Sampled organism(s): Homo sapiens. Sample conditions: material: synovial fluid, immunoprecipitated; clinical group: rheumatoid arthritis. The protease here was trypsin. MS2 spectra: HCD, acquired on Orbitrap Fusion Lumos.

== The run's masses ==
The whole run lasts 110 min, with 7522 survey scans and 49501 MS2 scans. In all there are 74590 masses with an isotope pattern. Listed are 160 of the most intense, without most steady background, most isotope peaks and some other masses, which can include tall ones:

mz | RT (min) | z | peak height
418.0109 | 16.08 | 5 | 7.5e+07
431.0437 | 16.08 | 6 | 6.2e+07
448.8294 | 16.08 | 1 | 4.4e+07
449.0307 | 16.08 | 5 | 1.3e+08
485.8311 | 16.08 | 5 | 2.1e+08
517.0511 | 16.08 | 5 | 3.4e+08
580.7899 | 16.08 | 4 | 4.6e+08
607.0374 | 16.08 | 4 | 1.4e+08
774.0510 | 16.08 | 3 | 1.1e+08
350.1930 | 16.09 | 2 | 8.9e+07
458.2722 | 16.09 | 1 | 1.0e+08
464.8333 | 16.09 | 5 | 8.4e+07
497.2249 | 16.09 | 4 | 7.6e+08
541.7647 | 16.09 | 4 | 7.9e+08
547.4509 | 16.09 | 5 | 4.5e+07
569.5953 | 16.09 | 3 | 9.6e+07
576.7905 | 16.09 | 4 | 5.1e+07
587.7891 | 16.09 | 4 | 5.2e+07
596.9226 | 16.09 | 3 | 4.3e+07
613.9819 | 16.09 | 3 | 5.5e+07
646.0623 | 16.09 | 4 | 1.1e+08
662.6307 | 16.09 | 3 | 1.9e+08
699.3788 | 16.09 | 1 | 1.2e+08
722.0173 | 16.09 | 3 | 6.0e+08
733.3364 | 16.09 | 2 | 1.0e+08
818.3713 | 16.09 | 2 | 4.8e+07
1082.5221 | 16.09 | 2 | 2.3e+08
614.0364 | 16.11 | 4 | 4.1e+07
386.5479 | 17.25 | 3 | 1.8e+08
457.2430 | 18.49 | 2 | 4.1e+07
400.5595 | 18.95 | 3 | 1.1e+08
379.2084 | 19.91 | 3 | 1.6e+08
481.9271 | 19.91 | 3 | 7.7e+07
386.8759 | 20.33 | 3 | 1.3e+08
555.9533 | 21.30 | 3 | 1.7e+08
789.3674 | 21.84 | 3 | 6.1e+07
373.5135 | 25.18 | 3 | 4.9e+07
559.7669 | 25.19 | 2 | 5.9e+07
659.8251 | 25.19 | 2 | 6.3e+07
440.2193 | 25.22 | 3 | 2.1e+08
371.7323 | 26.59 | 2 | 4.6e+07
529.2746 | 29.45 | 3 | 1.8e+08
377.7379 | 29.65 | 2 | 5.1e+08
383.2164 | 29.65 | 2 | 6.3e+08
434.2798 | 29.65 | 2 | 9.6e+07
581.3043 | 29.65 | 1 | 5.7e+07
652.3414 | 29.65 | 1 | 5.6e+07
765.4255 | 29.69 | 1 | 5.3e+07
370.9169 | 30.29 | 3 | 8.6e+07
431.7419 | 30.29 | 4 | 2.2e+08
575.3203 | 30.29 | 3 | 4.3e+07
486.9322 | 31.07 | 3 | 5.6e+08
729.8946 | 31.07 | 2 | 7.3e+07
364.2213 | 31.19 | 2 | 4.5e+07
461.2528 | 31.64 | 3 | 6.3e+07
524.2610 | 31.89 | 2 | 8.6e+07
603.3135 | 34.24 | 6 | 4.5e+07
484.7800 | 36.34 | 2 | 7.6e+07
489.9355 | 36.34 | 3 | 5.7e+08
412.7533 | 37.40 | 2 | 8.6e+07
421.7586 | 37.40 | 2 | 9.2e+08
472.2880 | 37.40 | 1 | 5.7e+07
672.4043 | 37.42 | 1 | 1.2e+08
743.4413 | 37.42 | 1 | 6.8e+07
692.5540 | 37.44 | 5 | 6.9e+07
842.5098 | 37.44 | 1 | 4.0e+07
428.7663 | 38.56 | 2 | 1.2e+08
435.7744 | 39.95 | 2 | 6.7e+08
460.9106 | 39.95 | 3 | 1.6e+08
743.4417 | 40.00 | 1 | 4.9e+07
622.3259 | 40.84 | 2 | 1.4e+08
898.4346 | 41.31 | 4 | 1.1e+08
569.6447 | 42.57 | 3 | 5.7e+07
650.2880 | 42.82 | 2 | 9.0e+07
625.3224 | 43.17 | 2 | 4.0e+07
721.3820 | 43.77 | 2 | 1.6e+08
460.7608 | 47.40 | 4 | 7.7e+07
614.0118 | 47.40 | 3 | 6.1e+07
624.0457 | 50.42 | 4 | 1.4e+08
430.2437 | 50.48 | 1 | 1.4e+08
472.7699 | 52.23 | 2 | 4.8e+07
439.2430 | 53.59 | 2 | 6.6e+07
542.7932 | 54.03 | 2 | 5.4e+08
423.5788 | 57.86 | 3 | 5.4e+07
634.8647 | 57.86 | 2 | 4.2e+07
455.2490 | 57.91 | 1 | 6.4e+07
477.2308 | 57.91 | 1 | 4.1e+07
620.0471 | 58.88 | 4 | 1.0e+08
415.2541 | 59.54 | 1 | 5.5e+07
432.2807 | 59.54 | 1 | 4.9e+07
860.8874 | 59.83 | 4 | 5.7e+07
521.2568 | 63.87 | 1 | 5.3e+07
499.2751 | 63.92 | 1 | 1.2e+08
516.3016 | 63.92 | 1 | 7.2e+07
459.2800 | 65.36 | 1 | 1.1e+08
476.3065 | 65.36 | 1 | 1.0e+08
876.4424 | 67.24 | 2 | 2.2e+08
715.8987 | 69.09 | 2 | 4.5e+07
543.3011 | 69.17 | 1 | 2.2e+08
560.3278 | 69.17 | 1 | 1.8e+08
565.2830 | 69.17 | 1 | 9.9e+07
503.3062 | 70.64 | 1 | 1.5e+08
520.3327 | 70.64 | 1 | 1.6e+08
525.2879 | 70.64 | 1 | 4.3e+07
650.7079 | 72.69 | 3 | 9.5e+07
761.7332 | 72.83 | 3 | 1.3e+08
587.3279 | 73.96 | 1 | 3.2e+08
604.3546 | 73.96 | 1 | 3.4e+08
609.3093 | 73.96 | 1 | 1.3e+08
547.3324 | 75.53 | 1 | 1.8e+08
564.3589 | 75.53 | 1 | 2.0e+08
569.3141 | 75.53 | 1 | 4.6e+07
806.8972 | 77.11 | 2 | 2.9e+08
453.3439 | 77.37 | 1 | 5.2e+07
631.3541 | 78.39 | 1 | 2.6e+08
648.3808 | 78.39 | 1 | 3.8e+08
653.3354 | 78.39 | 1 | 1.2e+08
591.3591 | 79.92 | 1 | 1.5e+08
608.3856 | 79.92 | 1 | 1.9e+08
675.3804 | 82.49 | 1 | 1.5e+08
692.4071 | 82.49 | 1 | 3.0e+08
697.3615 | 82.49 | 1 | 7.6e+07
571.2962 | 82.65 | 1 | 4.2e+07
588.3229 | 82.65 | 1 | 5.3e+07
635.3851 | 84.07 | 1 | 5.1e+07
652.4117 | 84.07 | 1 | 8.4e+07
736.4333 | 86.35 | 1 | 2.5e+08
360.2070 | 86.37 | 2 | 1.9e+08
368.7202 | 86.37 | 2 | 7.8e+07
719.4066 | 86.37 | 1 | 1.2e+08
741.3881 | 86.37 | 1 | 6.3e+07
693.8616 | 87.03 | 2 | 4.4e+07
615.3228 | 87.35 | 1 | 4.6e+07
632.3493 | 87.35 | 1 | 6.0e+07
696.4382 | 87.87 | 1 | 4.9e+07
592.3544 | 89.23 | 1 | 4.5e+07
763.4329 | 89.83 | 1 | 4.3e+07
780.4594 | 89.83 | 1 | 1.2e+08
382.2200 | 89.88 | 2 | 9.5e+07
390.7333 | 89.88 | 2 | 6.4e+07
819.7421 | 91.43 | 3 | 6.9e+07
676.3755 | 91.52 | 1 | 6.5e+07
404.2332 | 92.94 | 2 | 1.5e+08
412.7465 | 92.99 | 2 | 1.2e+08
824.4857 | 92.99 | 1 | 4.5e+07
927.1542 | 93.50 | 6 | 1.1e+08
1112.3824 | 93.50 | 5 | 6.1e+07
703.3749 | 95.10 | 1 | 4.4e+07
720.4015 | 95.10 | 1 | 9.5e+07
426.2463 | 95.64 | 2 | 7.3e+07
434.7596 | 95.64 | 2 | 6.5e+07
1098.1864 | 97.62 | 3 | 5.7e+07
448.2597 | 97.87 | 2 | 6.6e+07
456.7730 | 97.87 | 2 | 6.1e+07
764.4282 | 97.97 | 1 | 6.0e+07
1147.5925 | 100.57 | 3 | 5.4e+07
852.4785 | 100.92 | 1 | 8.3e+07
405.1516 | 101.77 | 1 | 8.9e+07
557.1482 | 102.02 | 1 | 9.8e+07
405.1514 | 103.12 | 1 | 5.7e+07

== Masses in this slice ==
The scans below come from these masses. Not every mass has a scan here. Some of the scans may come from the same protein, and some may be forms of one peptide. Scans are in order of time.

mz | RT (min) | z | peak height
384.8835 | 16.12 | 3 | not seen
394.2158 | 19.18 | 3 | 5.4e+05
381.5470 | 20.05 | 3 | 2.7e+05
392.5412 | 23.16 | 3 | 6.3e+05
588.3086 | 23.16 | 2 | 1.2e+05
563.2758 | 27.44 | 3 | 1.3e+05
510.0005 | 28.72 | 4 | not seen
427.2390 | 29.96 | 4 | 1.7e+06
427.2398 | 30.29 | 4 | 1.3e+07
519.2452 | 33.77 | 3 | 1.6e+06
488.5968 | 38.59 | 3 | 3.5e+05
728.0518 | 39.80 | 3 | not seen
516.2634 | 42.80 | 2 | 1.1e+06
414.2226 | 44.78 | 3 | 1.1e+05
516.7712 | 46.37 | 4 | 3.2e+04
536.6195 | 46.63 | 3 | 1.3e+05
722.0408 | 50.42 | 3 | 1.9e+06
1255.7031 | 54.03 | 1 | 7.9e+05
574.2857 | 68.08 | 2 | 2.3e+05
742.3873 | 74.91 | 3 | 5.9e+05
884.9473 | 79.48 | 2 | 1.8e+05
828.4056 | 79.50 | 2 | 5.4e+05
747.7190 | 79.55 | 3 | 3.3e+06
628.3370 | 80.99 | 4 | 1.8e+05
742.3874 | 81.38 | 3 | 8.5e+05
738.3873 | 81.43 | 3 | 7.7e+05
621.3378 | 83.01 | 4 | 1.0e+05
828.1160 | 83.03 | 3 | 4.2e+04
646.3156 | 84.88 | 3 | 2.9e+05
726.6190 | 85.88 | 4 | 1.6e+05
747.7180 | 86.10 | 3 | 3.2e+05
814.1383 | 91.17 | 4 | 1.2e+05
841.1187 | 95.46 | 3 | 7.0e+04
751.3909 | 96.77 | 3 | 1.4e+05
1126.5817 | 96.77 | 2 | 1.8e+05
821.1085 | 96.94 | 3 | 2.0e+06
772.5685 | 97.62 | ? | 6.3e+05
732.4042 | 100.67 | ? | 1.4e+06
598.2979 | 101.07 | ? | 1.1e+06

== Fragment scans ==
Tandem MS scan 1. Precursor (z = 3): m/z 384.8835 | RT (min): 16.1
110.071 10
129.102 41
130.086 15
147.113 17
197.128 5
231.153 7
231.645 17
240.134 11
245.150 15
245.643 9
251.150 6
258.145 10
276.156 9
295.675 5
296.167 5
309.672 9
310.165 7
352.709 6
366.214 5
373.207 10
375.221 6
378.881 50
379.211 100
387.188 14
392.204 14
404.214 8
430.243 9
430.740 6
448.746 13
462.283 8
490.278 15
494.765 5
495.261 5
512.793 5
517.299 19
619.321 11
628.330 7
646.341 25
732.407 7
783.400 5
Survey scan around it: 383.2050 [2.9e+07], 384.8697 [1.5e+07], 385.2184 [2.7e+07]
Candidate peptides:
1) QKLHELQEK [high]
Fragment matches: y1 147.113, y2 276.156, y3 404.214, y4 517.299, y5 646.341, y6 783.400, y6^2 392.204, y7^2 448.746, y8^2 512.793, b6^2 375.221, y1-H2O 129.102, y1-NH3 130.086, y2-H2O 258.145, y3-NH3 387.188, y5-H2O 628.330, b2-NH3 240.134, b4-NH3 490.278, b4-H2O^2 245.150, b4-NH3^2 245.643, b5-NH3 619.321, b5-H2O^2 309.672, b5-NH3^2 310.165, b6-NH3 732.407, b6-H2O^2 366.214, b7-H2O^2 430.243, b7-NH3^2 430.740, b8-H2O^2 494.765, b8-NH3^2 495.261, parent-H2O^3 378.881, parent-NH3^3 379.211, internal-LH 251.150, Imm-H 110.071

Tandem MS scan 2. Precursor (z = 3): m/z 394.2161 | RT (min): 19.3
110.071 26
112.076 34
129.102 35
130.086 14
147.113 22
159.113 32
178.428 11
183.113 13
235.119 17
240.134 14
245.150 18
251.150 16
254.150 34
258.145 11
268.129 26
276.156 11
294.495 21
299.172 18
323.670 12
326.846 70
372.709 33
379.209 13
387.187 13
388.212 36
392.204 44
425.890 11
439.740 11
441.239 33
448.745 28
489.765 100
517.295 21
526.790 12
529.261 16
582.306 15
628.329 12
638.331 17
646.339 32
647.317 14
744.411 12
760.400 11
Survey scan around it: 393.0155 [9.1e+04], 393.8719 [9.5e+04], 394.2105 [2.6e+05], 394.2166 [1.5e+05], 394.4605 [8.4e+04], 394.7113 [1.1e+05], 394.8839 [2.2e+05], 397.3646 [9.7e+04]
Against scan 1, this peptide measures about 28.00 Da heavier. Shared peaks include scan 1's y1, y2, y4, y5, y6^2 and y7^2. Moved by the same mass, divided by the ion's charge: scan 1's y8^2 to 526.790.
Candidate peptides:
1) QK[Formyl]LHELQEK [fairly high]
Fragment matches: y1 147.113, y2 276.156, y4 517.295, y5 646.339, y5^2 323.670, y6^2 392.204, y7^2 448.745, y8^2 526.790, y1-H2O 129.102, y1-NH3 130.086, y2-H2O 258.145, y3-NH3 387.187, y5-H2O 628.329, y7-H2O^2 439.740, b2-NH3 268.129, b5-NH3 647.317, b6-NH3 760.400, parent-H2O^3 388.212, Imm-H 110.071

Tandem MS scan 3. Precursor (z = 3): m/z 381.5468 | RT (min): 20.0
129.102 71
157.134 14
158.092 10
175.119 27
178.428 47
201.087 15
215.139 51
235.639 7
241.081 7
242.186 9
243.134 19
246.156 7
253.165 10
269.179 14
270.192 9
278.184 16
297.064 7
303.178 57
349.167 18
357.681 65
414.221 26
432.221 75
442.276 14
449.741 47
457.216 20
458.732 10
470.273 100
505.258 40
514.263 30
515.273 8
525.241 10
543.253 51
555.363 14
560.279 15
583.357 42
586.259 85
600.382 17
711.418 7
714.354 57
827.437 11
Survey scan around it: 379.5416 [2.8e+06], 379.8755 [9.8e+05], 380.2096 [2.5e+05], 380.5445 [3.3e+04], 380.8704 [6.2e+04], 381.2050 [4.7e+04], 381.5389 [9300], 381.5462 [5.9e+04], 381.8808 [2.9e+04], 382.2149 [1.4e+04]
Candidate peptides:
1) LRAELQEGAR [high]
Fragment matches: y1 175.119, y2 246.156, y3 303.178, y4 432.221, y5 560.279, y9^2 515.273, b2 270.192, b4 470.273, b4^2 235.639, b5 583.357, b6 711.418, y1-NH3 158.092, y5-NH3 543.253, b2-NH3 253.165, a4 442.276, a5 555.363

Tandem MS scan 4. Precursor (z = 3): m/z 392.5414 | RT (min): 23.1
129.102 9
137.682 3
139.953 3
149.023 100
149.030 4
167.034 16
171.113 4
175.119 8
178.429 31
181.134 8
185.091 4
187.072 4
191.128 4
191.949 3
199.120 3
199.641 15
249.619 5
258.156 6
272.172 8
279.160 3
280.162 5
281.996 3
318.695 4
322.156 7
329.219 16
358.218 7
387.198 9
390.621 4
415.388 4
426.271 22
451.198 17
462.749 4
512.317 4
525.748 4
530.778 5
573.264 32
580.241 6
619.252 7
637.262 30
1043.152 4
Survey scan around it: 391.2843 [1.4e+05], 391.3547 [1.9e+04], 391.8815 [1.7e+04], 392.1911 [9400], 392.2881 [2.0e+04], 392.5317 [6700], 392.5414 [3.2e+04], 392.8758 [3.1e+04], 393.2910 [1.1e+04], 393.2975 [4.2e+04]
Candidate peptides:
1) KLSPLGEEM[Oxidation]R [high]
Fragment matches: y1 175.119, y2 322.156, y3 451.198, y4 580.241, y5 637.262, b3 329.219, b4 426.271, y2-CH4SO 258.156, y3-CH4SO 387.198, y5-CH4SO 573.264, y5-H2O 619.252

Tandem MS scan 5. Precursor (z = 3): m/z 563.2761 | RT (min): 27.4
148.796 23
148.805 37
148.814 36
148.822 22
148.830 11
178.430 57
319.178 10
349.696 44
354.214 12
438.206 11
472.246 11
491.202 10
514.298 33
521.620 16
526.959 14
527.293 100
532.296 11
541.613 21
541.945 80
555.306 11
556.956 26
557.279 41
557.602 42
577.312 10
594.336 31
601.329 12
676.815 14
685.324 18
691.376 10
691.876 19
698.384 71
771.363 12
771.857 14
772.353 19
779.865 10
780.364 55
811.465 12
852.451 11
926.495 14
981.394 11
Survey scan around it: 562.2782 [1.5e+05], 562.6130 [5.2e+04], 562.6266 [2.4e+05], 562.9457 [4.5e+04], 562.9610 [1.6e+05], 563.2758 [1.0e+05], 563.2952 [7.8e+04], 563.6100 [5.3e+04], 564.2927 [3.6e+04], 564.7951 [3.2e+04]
Candidate peptides:
1) KW[Trp->Kynurenin]QEEM[Oxidation]ELYRQK [low]
Fragment matches: y4 594.336, y5^2 354.214, y10^2 685.324, y11^2 780.364, b2 319.178, b7 981.394, b7^2 491.202, b11^2 771.363, y4-NH3 577.312, y10-NH3^2 676.815, y11-NH3^2 771.857, parent-CH4SO^3 541.945, parent-H2O^3 557.279, parent-NH3^3 557.602, y11-NH3^2+i 772.353

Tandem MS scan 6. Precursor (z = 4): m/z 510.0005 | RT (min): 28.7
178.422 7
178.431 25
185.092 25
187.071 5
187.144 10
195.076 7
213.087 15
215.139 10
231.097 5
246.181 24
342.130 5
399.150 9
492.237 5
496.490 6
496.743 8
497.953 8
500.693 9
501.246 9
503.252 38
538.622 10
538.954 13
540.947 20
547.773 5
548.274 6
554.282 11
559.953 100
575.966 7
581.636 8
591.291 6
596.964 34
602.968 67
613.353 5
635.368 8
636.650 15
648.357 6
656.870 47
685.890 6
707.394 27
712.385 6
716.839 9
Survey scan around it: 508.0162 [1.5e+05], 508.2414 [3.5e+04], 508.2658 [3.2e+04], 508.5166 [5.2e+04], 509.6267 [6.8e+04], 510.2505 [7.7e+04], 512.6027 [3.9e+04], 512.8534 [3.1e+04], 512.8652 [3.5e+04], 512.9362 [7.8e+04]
Candidate peptides:
1) ETEGLRQEM[Oxidation]SKDLEEVK [fairly high]
Fragment matches: y2 246.181, y9^2 547.773, y12^3 503.252, y13^3 540.947, y14^3 559.953, y15^3 602.968, y16^3 636.650, b2 231.097, b2-H2O 213.087, b3-H2O 342.130, b4-H2O 399.150, internal-EG 187.071, y9^2+i 548.274

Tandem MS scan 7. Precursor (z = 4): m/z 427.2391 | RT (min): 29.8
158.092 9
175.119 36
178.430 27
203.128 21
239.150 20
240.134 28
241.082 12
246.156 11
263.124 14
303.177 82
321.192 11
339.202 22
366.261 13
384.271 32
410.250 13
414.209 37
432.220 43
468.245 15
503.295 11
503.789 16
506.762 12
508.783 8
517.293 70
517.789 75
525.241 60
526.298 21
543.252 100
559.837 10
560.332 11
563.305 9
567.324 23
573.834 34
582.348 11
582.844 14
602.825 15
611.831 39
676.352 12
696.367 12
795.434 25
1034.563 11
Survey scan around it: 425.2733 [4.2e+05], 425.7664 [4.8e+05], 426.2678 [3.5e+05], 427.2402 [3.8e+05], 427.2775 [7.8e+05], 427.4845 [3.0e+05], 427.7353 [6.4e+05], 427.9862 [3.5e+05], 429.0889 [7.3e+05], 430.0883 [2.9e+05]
Candidate peptides: unassigned

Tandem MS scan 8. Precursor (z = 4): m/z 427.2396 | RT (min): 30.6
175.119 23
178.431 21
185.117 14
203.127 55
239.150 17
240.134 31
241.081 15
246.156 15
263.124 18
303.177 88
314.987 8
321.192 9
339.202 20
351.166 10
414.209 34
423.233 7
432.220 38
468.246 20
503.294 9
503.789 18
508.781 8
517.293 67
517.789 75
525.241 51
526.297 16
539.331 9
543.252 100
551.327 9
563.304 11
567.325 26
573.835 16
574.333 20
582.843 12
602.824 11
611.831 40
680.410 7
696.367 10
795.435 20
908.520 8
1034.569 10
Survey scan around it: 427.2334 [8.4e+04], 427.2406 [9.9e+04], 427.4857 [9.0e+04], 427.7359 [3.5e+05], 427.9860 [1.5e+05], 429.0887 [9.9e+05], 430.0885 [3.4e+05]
Candidate peptides: none found

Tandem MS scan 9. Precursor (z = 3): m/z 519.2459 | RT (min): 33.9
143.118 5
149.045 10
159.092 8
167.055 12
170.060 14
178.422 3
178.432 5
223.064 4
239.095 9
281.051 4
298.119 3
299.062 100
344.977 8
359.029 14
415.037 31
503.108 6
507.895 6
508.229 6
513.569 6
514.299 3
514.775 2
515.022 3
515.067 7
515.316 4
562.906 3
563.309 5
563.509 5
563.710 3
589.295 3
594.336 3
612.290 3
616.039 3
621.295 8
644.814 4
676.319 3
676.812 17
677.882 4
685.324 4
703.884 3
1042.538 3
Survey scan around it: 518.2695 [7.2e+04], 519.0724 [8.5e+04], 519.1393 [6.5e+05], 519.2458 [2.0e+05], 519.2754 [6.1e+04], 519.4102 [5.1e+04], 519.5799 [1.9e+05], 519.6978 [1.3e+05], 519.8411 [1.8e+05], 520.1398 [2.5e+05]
Candidate peptides:
1) WQEEM[Oxidation]ELYRQK [fairly high]
Fragment matches: y4 594.336, y9^2 621.295, y10^2 685.324, y9-CH4SO^2 589.295, y9-H2O^2 612.290, y10-H2O^2 676.319, y10-NH3^2 676.812, b2-NH3 298.119, parent-NH3^3 513.569, Imm-W 159.092

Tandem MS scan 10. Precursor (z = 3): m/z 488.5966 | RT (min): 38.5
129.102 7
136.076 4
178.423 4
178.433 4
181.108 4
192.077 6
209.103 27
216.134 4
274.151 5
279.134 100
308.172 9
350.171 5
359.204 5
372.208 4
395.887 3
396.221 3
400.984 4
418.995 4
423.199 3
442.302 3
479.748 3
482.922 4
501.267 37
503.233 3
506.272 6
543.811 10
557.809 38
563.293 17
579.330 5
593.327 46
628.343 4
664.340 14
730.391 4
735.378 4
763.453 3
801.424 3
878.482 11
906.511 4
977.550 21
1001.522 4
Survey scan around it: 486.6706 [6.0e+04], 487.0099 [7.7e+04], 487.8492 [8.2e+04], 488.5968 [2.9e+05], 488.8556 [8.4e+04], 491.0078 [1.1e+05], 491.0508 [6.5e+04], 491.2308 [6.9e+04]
Candidate peptides:
1) AHVDALRTHLAPY [high]
Fragment matches: y2 279.134, y3 350.171, y11^2 628.343, b2 209.103, b3 308.172, b4 423.199, b9 1001.522, b9^2 501.267, b10^2 557.809, b11^2 593.327, a2 181.108, parent-NH3^3 482.922, Imm-Y 136.076

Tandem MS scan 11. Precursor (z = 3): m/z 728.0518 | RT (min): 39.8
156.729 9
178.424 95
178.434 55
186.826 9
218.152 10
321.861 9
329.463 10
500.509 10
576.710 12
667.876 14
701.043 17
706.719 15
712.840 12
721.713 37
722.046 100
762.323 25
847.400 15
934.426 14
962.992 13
Candidate peptides:
1) QKLHELQEKLSPLGEEM[Oxidation]R as its M+1 isotope [low]
Fragment matches: y7 847.400, y8 934.426, y16^2 962.992, b11^2 667.876, parent-H2O^3 721.713, parent-NH3^3 722.046

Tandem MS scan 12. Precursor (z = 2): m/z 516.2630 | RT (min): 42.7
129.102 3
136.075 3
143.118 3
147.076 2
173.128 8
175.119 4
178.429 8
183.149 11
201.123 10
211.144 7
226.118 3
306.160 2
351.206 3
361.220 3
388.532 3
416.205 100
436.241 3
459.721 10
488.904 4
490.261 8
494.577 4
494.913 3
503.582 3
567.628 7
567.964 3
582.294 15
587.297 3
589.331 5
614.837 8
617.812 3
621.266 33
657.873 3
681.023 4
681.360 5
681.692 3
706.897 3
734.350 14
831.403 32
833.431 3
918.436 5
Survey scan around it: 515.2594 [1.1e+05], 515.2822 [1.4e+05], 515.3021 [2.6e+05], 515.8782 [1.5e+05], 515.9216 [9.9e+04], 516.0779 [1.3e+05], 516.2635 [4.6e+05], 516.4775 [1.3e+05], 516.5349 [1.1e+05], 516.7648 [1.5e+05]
Candidate peptides:
1) LSPLGEEMR [high]
Fragment matches: y1 175.119, y2 306.160, y5 621.266, y6 734.350, y7 831.403, y7^2 416.205, y8 918.436, y8^2 459.721, b2 201.123, a2 173.128, internal-PL-CO 183.149, internal-PL 211.144

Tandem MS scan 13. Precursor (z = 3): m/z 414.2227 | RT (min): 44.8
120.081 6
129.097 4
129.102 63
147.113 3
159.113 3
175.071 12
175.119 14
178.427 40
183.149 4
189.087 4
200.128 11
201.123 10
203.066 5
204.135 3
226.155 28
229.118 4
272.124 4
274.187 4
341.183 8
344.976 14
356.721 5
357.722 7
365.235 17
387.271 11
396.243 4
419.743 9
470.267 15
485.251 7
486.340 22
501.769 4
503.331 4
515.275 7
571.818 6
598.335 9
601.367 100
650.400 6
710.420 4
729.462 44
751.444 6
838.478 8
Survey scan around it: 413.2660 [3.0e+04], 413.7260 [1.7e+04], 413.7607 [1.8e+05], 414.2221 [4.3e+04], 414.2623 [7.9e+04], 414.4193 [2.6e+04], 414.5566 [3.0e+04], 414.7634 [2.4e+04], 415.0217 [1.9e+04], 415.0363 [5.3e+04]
Candidate peptides:
1) DSVTSTFSKLR [high]
Fragment matches: y1 175.119, y4 503.331, y5 650.400, y6 751.444, y7 838.478, y7^2 419.743, y8^2 470.267, b2 203.066, a2 175.071, Imm-F 120.081

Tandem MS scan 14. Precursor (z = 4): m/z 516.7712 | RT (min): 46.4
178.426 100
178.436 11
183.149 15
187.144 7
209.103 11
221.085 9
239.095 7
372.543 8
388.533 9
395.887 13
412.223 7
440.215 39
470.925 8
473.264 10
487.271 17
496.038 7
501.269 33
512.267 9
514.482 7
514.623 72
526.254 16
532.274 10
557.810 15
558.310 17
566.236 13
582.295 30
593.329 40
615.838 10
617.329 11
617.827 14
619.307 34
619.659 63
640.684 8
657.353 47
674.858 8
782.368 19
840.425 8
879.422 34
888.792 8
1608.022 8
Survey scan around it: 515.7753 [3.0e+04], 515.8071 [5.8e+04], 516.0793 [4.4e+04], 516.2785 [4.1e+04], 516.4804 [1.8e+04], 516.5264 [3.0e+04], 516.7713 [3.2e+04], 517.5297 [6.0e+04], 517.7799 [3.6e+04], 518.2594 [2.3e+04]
Relative to scan 10, the neutral mass is about 600.29 Da heavier. Recurring here: scan 10's b2, b9^2, b10^2 and b11^2. Moved by the same mass: scan 10's y2 to 879.422 (y7 here).
Candidate peptides:
1) AHVDALRTHLAPYSDELR [fairly high]
Fragment matches: y4 532.274, y5 619.307, y6 782.368, y7 879.422, y7^2 440.215, b2 209.103, b9^2 501.269, b10^2 557.810, b11^2 593.329, b11^3 395.887, parent-H2O^4 512.267, b10^2+i 558.310

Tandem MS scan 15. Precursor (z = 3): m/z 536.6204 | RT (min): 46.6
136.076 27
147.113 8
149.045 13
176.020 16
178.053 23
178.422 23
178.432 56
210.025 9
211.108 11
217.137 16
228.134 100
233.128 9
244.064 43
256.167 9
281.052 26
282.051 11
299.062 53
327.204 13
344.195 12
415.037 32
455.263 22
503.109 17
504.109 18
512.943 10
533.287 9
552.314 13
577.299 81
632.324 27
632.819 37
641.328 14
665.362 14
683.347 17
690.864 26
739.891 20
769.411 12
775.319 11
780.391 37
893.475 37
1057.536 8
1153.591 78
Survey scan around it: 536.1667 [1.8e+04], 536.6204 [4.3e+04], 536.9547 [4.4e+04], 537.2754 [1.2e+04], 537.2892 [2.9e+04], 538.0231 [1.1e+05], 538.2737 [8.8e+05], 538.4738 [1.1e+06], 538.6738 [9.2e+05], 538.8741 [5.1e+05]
Candidate peptides:
1) [Formyl]-AKVQPYLDDFQKK [medium]
2) AK[Formyl]VQPYLDDFQKK [very low]
Fragment matches for the first candidate: y1 147.113, y5 665.362, y6 780.391, y7 893.475, y9 1153.591, y9^2 577.299, y10^2 641.328, y11^2 690.864, b2 228.134, b3 327.204, b4 455.263, b5 552.314, y10-H2O^2 632.324, y10-NH3^2 632.819, b2-NH3 211.108, Imm-Y 136.076

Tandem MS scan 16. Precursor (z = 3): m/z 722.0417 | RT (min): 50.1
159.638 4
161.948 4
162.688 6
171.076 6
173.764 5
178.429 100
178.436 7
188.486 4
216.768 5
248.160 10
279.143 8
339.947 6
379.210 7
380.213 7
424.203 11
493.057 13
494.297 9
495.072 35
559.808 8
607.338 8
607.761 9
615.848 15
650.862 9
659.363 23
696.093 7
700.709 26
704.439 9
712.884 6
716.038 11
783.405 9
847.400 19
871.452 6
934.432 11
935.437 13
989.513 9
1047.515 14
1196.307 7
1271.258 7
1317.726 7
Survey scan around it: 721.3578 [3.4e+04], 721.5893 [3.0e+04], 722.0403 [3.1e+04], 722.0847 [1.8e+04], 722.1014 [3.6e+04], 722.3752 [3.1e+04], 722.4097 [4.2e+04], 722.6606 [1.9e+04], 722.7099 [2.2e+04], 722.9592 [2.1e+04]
Candidate peptides:
1) [Gln->pyro-Glu]-QKLHELQEKLSPLGEEM[Oxidation]R [low]
Fragment matches: y7 847.400, y7^2 424.203, y8 934.432, y9 1047.515, b8 989.513, b10^2 615.848, b11 1317.726, b11^2 659.363, y7-CH4SO 783.405, b10-NH3^2 607.338, parent-CH4SO^3 700.709, parent-H2O^3 716.038, y8+i 935.437

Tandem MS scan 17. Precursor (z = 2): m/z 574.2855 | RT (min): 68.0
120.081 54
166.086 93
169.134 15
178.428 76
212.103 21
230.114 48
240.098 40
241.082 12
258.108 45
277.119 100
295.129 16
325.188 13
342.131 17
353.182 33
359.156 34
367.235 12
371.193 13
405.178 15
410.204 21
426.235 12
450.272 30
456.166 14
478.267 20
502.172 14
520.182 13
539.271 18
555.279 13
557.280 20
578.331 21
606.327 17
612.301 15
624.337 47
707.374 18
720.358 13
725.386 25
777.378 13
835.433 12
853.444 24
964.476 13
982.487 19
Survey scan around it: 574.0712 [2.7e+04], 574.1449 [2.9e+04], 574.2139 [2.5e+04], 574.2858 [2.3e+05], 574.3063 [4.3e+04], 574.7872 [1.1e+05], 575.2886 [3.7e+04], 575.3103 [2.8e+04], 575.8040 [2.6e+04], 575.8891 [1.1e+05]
Candidate peptides:
1) EQLGPVTQEF [high]
Fragment matches: y1 166.086, y2 295.129, y6 720.358, y7 777.378, b2 258.108, b3 371.193, b6 624.337, b7 725.386, b8 853.444, b9 982.487, y2-H2O 277.119, y3-H2O 405.178, b2-H2O 240.098, b2-NH3 241.082, b3-H2O 353.182, b4-H2O 410.204, b6-H2O 606.327, b7-H2O 707.374, b8-H2O 835.433, b9-H2O 964.476, a2 230.114, internal-TQE 359.156, internal-LGPV 367.235, internal-PVTQ 426.235, internal-PVTQE 555.279, Imm-F 120.081

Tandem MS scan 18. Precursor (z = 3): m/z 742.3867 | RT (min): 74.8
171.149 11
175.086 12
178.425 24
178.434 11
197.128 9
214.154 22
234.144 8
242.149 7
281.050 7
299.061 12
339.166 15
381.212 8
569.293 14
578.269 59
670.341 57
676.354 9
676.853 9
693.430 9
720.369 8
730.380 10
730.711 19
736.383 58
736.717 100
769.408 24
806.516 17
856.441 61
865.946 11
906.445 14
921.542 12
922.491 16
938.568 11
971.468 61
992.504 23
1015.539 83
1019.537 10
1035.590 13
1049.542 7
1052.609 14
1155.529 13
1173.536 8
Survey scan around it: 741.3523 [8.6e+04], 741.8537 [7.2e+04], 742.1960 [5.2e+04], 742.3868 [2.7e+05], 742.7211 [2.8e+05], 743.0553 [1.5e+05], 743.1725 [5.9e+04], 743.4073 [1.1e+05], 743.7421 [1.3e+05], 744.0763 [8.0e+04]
Candidate peptides:
1) QLNLKLLDNW[Oxidation]DSVTSTFSK [fairly high]
Fragment matches: y2 234.144, y3 381.212, y5 569.293, y6 670.341, y7 769.408, y8 856.441, y9 971.468, y10 1173.536, y17^2 992.504, b2 242.149, b8 938.568, b9 1052.609, y10-H2O 1155.529, y10-H2O^2 578.269, b3-NH3 339.166, b6-NH3 693.430, b7-NH3 806.516, b8-NH3 921.542, b9-NH3 1035.590, b11-H2O^2 676.354, a2 214.154, parent-H2O^3 736.383, parent-NH3^3 736.717, b11-H2O^2+i 676.853

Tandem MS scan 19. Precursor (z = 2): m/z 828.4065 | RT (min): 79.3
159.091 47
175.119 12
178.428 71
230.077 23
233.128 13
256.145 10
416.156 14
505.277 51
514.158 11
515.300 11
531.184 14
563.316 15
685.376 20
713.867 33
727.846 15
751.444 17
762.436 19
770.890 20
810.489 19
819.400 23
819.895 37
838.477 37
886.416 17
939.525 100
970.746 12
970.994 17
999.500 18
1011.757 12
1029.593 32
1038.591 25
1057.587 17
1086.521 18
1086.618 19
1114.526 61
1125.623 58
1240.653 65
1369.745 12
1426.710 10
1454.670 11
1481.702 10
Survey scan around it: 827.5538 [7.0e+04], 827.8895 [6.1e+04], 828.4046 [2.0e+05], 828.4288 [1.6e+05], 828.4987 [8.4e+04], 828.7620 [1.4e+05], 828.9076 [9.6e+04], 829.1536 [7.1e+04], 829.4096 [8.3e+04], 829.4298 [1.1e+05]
Against scan 13, the neutral mass is about 415.15 Da heavier. Recurring here: that scan's y1, y6 and y7.
Candidate peptides:
1) DNWDSVTSTFSKLR [high]
Fragment matches: y1 175.119, y6 751.444, y7 838.477, y8 939.525, y9 1038.591, y10 1125.623, y10^2 563.316, y11 1240.653, y12^2 713.867, y13^2 770.890, b2 230.077, b3 416.156, b4 531.184, b4-NH3 514.158, parent-H2O^2 819.400, parent-NH3^2 819.895, Imm-W 159.091

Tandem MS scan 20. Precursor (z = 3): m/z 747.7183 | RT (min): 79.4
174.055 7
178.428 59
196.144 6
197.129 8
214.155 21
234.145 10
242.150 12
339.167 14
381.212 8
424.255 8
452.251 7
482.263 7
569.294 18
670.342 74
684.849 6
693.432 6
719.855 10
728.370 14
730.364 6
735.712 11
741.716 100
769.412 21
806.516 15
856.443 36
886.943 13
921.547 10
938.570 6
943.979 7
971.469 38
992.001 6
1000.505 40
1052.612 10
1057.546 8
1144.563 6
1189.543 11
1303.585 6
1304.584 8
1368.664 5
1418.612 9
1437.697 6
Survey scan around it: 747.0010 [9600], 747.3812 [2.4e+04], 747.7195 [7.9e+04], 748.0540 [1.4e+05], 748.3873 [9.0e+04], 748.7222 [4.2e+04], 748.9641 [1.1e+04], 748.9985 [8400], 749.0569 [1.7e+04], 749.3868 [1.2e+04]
Compared with scan 18, the neutral mass is about 15.99 Da heavier. Recurring here: that scan's b9, y2, y3, y5, y6, y7, y8 and y9. Shifted by that mass, divided by the ion's charge: that scan's y10 to 1189.543, y17^2 to 1000.505.
Candidate peptides:
1) QLNLKLLDNW[Dioxidation]DSVTSTFSK [fairly high]
Fragment matches: y2 234.145, y3 381.212, y4 482.263, y5 569.294, y6 670.342, y7 769.412, y8 856.443, y9 971.469, y10 1189.543, y11 1303.585, y12 1418.612, y15^2 886.943, y17^2 1000.505, b2 242.150, b8 938.570, b9 1052.612, y17-NH3^2 992.001, b3-NH3 339.167, b4-NH3 452.251, b6-NH3 693.432, b7-NH3 806.516, b8-NH3 921.547, b11-NH3^2 684.849, a2 214.155, parent-H2O^3 741.716, y11+i 1304.584

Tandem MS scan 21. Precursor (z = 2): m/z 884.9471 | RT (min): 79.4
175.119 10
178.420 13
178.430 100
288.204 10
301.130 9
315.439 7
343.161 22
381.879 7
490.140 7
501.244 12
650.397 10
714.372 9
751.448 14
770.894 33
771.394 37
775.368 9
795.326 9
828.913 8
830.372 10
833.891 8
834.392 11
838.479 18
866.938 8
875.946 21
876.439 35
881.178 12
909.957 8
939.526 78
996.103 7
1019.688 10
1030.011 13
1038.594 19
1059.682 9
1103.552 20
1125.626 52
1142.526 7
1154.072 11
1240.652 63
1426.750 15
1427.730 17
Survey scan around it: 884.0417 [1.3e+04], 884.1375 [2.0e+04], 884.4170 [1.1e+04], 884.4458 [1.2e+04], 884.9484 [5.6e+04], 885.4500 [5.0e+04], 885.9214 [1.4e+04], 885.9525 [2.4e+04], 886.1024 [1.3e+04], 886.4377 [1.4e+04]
Against scan 19, the neutral mass is about 113.08 Da heavier. The two peak together, so the shorter may have broken off the longer in the ion source. Shared peaks include that scan's y1, y6, y7, y8, y9, y10, y11 and y13^2. Moved by the same mass: scan 19's b2 to 343.161 (b3 here).
Candidate peptides:
1) LDNWDSVTSTFSKLR [high]
Fragment matches: y1 175.119, y2 288.204, y5 650.397, y6 751.448, y7 838.479, y8 939.526, y9 1038.594, y10 1125.626, y11 1240.652, y13^2 770.894, b3 343.161, b7 830.372, parent-H2O^2 875.946, parent-NH3^2 876.439, internal-NW 301.130, y13^2+i 771.394

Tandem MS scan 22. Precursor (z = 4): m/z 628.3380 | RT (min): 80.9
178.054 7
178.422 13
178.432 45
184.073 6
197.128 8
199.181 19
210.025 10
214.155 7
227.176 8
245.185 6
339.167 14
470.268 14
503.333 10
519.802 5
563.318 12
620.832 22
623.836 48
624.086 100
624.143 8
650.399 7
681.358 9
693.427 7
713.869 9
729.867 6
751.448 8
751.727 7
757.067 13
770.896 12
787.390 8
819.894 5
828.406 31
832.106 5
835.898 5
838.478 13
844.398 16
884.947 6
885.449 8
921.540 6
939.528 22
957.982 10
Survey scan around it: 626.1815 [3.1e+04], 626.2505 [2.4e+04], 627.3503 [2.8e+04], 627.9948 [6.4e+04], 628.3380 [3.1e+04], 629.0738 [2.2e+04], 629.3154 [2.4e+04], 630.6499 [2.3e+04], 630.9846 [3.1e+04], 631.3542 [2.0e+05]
Candidate peptides: none found

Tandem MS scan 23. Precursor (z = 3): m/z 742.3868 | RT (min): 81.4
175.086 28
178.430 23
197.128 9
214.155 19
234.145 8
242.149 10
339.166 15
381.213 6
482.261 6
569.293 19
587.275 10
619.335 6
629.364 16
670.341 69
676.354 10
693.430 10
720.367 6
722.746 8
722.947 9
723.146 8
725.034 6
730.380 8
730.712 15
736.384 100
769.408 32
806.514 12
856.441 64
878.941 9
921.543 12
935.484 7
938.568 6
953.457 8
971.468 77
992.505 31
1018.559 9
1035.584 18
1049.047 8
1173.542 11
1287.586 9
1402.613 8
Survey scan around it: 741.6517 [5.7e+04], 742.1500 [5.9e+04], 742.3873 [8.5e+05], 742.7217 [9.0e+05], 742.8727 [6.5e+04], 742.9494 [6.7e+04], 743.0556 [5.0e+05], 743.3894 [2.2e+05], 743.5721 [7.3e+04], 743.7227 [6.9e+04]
The same precursor as scan 18, but 7 min later. The peaks in common include that scan's y3, y5, y6, y7, y8, y9, y10 and y17^2.
Candidate peptides:
1) QLNLKLLDNW[Oxidation]DSVTSTFSK [fairly high]
Fragment matches: y2 234.145, y3 381.213, y4 482.261, y5 569.293, y6 670.341, y7 769.408, y8 856.441, y9 971.468, y10 1173.542, y10^2 587.275, y11 1287.586, y12 1402.613, y15^2 878.941, y16^2 935.484, y17^2 992.505, y18^2 1049.047, b2 242.149, b8 938.568, y9-H2O 953.457, b3-NH3 339.166, b6-NH3 693.430, b7-NH3 806.514, b8-NH3 921.543, b9-NH3 1035.584, b10-NH3^2 619.335, b11-H2O^2 676.354, b12-NH3^2 720.367, a2 214.155, parent-H2O^3 736.384

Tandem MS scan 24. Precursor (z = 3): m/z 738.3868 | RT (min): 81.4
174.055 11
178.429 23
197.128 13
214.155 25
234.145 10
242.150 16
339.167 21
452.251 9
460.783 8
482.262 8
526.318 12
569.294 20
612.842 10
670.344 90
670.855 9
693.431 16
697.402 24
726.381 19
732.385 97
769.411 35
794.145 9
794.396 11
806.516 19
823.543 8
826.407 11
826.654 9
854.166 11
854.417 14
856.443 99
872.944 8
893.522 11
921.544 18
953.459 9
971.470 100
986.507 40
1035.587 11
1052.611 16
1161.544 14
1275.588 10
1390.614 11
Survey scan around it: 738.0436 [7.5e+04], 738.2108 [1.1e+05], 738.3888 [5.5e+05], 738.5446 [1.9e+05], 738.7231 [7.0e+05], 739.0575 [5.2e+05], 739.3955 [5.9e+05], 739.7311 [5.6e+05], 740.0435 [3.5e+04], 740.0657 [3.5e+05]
Against scan 18, the neutral mass is about 12.00 Da lighter. The peaks in common include scan 18's b2, b9, y2, y5, y6, y7, y8 and y9. Moved by the same mass, divided by the ion's charge: scan 18's y10 to 1161.544, y17^2 to 986.507.
Candidate peptides:
1) QLNLKLLDNW[Trp->Kynurenin]DSVTSTFSK [fairly high]
Fragment matches: y2 234.145, y4 482.262, y5 569.294, y6 670.344, y7 769.411, y8 856.443, y9 971.470, y10 1161.544, y11 1275.588, y12 1390.614, y15^2 872.944, y17^2 986.507, b2 242.150, b7 823.543, b9 1052.611, y9-H2O 953.459, b3-NH3 339.167, b4-NH3 452.251, b6-NH3 693.431, b7-NH3 806.516, b8-NH3 921.544, b8-H2O^2 460.783, b9-NH3 1035.587, b10-H2O^2 612.842, a2 214.155, parent-H2O^3 732.385

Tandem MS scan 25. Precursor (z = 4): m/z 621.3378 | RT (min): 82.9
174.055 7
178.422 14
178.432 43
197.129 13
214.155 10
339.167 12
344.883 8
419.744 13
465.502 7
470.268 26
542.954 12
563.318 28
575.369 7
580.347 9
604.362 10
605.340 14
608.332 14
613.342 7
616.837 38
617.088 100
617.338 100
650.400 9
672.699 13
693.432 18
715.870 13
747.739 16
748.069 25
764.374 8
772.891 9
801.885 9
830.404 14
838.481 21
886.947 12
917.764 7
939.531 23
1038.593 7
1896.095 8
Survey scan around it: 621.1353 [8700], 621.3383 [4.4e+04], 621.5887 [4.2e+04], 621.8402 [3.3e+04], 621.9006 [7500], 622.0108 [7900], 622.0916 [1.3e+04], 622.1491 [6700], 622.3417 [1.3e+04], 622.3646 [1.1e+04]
Compared with scan 24, the neutral mass is about 269.18 Da heavier. Moved by the same mass: that scan's y5 to 838.481 (y7 here), y6 to 939.531 (y8 here), y7 to 1038.593 (y9 here).
Candidate peptides:
1) QLNLKLLDNW[Trp->Kynurenin]DSVTSTFSKLR [fairly high]
Fragment matches: y5 650.400, y7 838.481, y7^2 419.744, y8 939.531, y8^2 470.268, y9 1038.593, y10^2 563.318, y12^2 715.870, y13^2 772.891, y14^2 830.404, y15^2 886.947, y19^3 747.739, y13-NH3^2 764.374, b3-NH3 339.167, b5-NH3 580.347, b6-NH3 693.432, a2 214.155, parent-H2O^4 616.837, parent-NH3^4 617.088, parent-NH3^4+i 617.338, y19^3+i 748.069

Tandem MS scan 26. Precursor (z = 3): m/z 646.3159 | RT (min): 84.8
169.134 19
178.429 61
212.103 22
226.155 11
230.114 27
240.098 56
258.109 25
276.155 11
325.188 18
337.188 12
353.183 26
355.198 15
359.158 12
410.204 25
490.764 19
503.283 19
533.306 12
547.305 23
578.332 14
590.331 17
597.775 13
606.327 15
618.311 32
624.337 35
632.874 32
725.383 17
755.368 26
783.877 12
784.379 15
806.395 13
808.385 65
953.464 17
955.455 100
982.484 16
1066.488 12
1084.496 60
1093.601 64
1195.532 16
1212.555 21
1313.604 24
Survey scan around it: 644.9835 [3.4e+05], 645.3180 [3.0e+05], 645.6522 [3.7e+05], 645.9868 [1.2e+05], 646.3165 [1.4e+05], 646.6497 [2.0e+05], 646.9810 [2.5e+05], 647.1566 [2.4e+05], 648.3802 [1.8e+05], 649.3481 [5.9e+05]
Relative to scan 17, this peptide measures about 789.37 Da heavier. The peaks in common include that scan's b2, b6, b7 and b9. Shifted by that mass: scan 17's y1 to 955.455 (y7 here), y2 to 1084.496 (y8 here).
Candidate peptides:
1) EQLGPVTQEFW[Trp->Kynurenin]DNLEK [fairly high]
Fragment matches: y2 276.155, y4 503.283, y5 618.311, y6 808.385, y7 955.455, y8 1084.496, y9 1212.555, y10 1313.604, y12^2 755.368, y13^2 783.877, b2 258.109, b6 624.337, b7 725.383, b9 982.484, y8-H2O 1066.488, y9-NH3 1195.532, y9-H2O^2 597.775, b2-H2O 240.098, b3-H2O 353.183, b4-H2O 410.204, b6-H2O 606.327, a2 230.114, internal-GPVT 355.198, internal-TQE 359.158, y13^2+i 784.379

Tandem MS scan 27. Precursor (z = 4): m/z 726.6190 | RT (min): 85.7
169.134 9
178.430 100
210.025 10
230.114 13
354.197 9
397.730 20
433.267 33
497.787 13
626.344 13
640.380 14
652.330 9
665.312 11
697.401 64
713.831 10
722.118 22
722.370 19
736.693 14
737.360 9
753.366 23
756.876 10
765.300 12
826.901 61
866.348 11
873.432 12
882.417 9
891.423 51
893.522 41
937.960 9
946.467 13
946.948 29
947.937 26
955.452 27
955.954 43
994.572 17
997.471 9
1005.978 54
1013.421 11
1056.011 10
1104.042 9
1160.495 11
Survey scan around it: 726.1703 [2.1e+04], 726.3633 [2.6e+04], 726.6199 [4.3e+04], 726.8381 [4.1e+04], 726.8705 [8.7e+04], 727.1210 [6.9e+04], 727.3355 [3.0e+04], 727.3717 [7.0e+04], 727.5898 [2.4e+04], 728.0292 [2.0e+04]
Candidate peptides:
1) LREQLGPVTQEFW[Oxidation]DNLEKETEGLR [low]
Fragment matches: y11^2 652.330, y12^2 753.366, y13^2 826.901, y14^2 891.423, y15^2 955.452, y16^2 1005.978, y18^2 1104.042, b5 640.380, b6 697.401, b7^2 397.730, b8 893.522, b9 994.572, b9^2 497.787, b11^2 626.344, y14-H2O^2 882.417, y15-NH3^2 946.948, y16-NH3^2 997.471, parent-H2O^4 722.118, parent-NH3^4 722.370, internal-TQ 230.114, y15^2+i 955.954

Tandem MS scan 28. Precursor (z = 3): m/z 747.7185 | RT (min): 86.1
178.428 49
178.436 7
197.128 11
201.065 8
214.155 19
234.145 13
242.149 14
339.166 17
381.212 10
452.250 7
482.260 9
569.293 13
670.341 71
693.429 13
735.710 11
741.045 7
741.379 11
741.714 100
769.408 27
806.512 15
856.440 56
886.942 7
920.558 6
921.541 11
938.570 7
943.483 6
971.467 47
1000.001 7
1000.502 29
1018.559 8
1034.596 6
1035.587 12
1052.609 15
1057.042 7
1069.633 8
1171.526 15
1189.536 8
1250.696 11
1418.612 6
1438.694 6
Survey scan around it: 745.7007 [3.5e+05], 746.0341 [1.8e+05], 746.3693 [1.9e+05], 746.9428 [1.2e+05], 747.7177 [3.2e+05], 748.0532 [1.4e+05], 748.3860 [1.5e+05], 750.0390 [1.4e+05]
Same precursor as scan 20, but 7 min later. The peaks in common include that scan's y6, y7, y8, y9, y10, y12, y15^2 and y17^2.
Candidate peptides:
1) QLNLKLLDNW[Dioxidation]DSVTSTFSK [fairly high]
Fragment matches: y2 234.145, y3 381.212, y4 482.260, y5 569.293, y6 670.341, y7 769.408, y8 856.440, y9 971.467, y10 1189.536, y12 1418.612, y15^2 886.942, y16^2 943.483, y17^2 1000.502, y18^2 1057.042, b2 242.149, b8 938.570, b9 1052.609, y10-H2O 1171.526, b3-NH3 339.166, b4-NH3 452.250, b6-NH3 693.429, b7-NH3 806.512, b8-H2O 920.558, b8-NH3 921.541, b9-H2O 1034.596, b9-NH3 1035.587, a2 214.155, parent-H2O^3 741.714

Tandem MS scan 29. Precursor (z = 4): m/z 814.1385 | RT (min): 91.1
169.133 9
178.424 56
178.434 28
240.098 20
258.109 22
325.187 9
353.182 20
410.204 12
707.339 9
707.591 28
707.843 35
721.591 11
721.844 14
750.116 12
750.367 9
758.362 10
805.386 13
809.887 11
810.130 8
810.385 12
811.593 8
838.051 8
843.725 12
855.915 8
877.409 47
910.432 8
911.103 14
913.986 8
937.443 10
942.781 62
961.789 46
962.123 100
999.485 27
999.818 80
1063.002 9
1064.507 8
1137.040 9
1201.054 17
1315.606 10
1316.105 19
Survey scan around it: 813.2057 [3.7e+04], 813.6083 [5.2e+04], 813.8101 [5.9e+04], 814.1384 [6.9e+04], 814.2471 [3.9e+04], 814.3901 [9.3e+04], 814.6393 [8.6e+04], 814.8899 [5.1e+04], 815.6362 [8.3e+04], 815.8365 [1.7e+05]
Candidate peptides:
1) EQLGPVTQEFWDNLEKETEGLRQEM[Dioxidation]SK [very low]
Fragment matches: y6 810.385, y17^2 1063.002, y19^2 1201.054, y20^3 843.725, y21^3 877.409, y22^3 910.432, y23^3 942.781, y24^3 961.789, y24^4 721.591, y25^3 999.485, b2 258.109, b2-H2O 240.098, b3-H2O 353.182, b4-H2O 410.204, b18-NH3^2 1064.507, parent-NH3^4 809.887, y24^4+i 721.844, y24^3+i 962.123, y25^3+i 999.818

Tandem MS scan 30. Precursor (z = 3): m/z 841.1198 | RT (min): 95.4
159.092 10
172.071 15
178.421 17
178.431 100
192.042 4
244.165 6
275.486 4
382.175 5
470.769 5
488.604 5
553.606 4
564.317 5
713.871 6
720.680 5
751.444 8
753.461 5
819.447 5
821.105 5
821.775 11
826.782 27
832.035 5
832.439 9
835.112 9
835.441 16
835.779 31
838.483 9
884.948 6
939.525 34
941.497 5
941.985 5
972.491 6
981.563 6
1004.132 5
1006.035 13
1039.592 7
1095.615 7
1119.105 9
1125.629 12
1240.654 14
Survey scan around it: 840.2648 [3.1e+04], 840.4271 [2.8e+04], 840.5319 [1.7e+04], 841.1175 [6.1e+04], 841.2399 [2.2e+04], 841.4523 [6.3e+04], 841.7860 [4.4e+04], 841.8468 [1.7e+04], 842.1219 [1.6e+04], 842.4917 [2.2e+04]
Compared with scan 21, this peptide measures about 752.46 Da heavier. Recurring here: scan 21's y6, y7, y8, y10 and y11. Moved by the same mass: scan 21's b3 to 1095.615 (b9 here).
Candidate peptides:
1) [Carbamyl]-QLNLKLLDNWDSVTSTFSKLR [fairly high]
Fragment matches: y6 751.444, y7 838.483, y8 939.525, y10 1125.629, y11 1240.654, y12^2 713.871, y15^2 884.948, y16^2 941.497, y19^2 1119.105, b1 172.071, b6 753.461, b8 981.563, b9 1095.615, b3-NH3 382.175, parent-H2O^3 835.112, parent-NH3^3 835.441, Imm-W 159.092, parent-NH3^3+i 835.779

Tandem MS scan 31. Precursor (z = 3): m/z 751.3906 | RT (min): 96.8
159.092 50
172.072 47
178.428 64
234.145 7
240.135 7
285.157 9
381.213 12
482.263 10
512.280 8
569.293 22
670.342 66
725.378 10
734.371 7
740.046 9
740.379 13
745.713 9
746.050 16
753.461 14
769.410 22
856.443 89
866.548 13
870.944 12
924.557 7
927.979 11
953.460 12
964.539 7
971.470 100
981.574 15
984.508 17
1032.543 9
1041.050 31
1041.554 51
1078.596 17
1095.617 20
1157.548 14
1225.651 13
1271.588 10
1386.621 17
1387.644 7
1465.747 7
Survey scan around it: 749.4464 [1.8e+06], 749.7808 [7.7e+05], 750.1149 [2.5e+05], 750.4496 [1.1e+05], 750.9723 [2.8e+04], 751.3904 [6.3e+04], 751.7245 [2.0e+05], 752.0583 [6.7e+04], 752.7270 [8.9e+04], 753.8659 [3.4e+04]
Relative to scan 30, this peptide measures about 269.19 Da lighter. Shared peaks include scan 30's b1, b6, b8 and b9. Moved by the same mass: that scan's y6 to 482.263 (y4 here), y7 to 569.293 (y5 here), y8 to 670.342 (y6 here), y10 to 856.443 (y8 here), y11 to 971.470 (y9 here).
Candidate peptides:
1) [Carbamyl]-QLNLKLLDNWDSVTSTFSK [fairly high]
Fragment matches: y2 234.145, y3 381.213, y4 482.263, y5 569.293, y6 670.342, y7 769.410, y8 856.443, y9 971.470, y10 1157.548, y11 1271.588, y12 1386.621, y15^2 870.944, y17^2 984.508, y18^2 1041.050, b1 172.072, b2 285.157, b4 512.280, b6 753.461, b7 866.548, b8 981.574, b9 1095.617, y9-H2O 953.460, y18-NH3^2 1032.543, b8-NH3 964.539, b9-NH3 1078.596, b12-H2O 1465.747, parent-NH3^3 745.713, Imm-W 159.092, parent-NH3^3+i 746.050, y18^2+i 1041.554

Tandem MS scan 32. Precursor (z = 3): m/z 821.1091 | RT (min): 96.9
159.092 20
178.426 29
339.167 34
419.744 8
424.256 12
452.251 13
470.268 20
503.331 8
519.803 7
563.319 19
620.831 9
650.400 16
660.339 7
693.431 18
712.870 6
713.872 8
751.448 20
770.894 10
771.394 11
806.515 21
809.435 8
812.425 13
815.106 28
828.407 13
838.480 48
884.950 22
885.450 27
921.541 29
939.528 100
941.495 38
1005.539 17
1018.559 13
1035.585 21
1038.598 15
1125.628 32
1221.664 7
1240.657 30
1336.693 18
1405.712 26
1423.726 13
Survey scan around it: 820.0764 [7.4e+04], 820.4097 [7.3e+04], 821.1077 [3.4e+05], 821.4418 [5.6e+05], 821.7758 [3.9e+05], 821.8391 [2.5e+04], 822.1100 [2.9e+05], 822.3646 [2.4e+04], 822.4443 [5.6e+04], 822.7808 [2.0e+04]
Compared with scan 25, this peptide measures about 21.02 Da lighter. Shared peaks include scan 25's y5, y7, y7^2, y8, y8^2, y9 and y10^2.
Candidate peptides:
1) [Gln->pyro-Glu]-QLNLKLLDNWDSVTSTFSKLR [high]
Fragment matches: y4 503.331, y5 650.400, y6 751.448, y7 838.480, y7^2 419.744, y8 939.528, y8^2 470.268, y9 1038.598, y9^2 519.803, y10 1125.628, y10^2 563.319, y11 1240.657, y11^2 620.831, y12^2 713.872, y13^2 770.894, y14^2 828.407, y15^2 884.950, y16^2 941.495, y17^2 1005.539, b3 339.167, b4 452.251, b6 693.431, b7 806.515, b8 921.541, b9 1035.585, b10 1221.664, b11 1336.693, b12 1423.726, b14^2 812.425, b9-NH3 1018.559, b11-NH3^2 660.339, b12-H2O 1405.712, a4 424.256, parent-H2O^3 815.106, Imm-W 159.092, y13^2+i 771.394, y15^2+i 885.450

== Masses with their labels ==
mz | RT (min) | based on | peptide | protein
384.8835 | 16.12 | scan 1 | QKLHELQEK | APOA1
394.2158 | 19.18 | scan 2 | QK[Formyl]LHELQEK | APOA1
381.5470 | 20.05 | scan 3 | LRAELQEGAR | APOA1
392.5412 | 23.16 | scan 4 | KLSPLGEEM[Oxidation]R | APOA1
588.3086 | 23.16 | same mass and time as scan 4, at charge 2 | KLSPLGEEM[Oxidation]R | APOA1
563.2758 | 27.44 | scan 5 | KW[Trp->Kynurenin]QEEM[Oxidation]ELYRQK (only a guess) | APOA1, if the peptide is right
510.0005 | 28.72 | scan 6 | ETEGLRQEM[Oxidation]SKDLEEVK | APOA1
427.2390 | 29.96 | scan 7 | unknown | -
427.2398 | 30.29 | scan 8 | unknown | -
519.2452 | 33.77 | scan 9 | WQEEM[Oxidation]ELYRQK | APOA1
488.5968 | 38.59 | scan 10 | AHVDALRTHLAPY | APOA1
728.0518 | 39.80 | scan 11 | QKLHELQEKLSPLGEEM[Oxidation]R as its M+1 isotope (uncertain) | APOA1, if the peptide is right
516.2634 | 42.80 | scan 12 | LSPLGEEMR | APOA1
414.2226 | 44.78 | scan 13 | DSVTSTFSKLR | APOA1
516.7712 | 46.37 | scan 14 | AHVDALRTHLAPYSDELR | APOA1
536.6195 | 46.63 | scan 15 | [Formyl]-AKVQPYLDDFQKK (site uncertain) | APOA1
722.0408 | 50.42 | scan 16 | [Gln->pyro-Glu]-QKLHELQEKLSPLGEEM[Oxidation]R (uncertain) | APOA1, if the peptide is right
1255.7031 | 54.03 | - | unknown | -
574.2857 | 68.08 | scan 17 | EQLGPVTQEF | APOA1
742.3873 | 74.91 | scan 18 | QLNLKLLDNW[Oxidation]DSVTSTFSK | APOA1
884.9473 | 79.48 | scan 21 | LDNWDSVTSTFSKLR | APOA1
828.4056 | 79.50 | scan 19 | DNWDSVTSTFSKLR | APOA1
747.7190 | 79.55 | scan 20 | QLNLKLLDNW[Dioxidation]DSVTSTFSK | APOA1
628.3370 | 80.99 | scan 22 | unknown | -
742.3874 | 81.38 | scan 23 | QLNLKLLDNW[Oxidation]DSVTSTFSK | APOA1
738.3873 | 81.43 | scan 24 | QLNLKLLDNW[Trp->Kynurenin]DSVTSTFSK | APOA1
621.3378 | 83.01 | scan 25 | QLNLKLLDNW[Trp->Kynurenin]DSVTSTFSKLR | APOA1
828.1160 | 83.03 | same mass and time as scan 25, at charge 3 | QLNLKLLDNW[Trp->Kynurenin]DSVTSTFSKLR | APOA1
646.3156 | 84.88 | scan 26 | EQLGPVTQEFW[Trp->Kynurenin]DNLEK | APOA1
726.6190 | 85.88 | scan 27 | LREQLGPVTQEFW[Oxidation]DNLEKETEGLR (only a guess) | APOA1, if the peptide is right
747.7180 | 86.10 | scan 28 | QLNLKLLDNW[Dioxidation]DSVTSTFSK | APOA1
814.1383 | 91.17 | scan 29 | EQLGPVTQEFWDNLEKETEGLRQEM[Dioxidation]SK (only a guess) | APOA1, if the peptide is right
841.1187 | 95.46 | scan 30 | [Carbamyl]-QLNLKLLDNWDSVTSTFSKLR | APOA1
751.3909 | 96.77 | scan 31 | [Carbamyl]-QLNLKLLDNWDSVTSTFSK | APOA1
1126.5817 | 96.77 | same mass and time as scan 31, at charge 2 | [Carbamyl]-QLNLKLLDNWDSVTSTFSK | APOA1
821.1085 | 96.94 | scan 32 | [Gln->pyro-Glu]-QLNLKLLDNWDSVTSTFSKLR | APOA1
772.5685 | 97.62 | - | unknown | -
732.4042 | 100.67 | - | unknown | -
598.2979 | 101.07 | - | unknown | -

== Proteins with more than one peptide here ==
- Scans 1, 2, 3, 4, 6, 9, 10, 12, 13, 14, 15, 17, 18, 19, 20, 21, 23, 24, 25, 26, 28, 30, 31 and 32: 16 peptides of Apolipoprotein A-I (APOA1, P02647). These scans cover residues 65-142, 146-173 and 178-195 of its 267 residues. Scans 5, 11, 16, 27 and 29 may belong here too.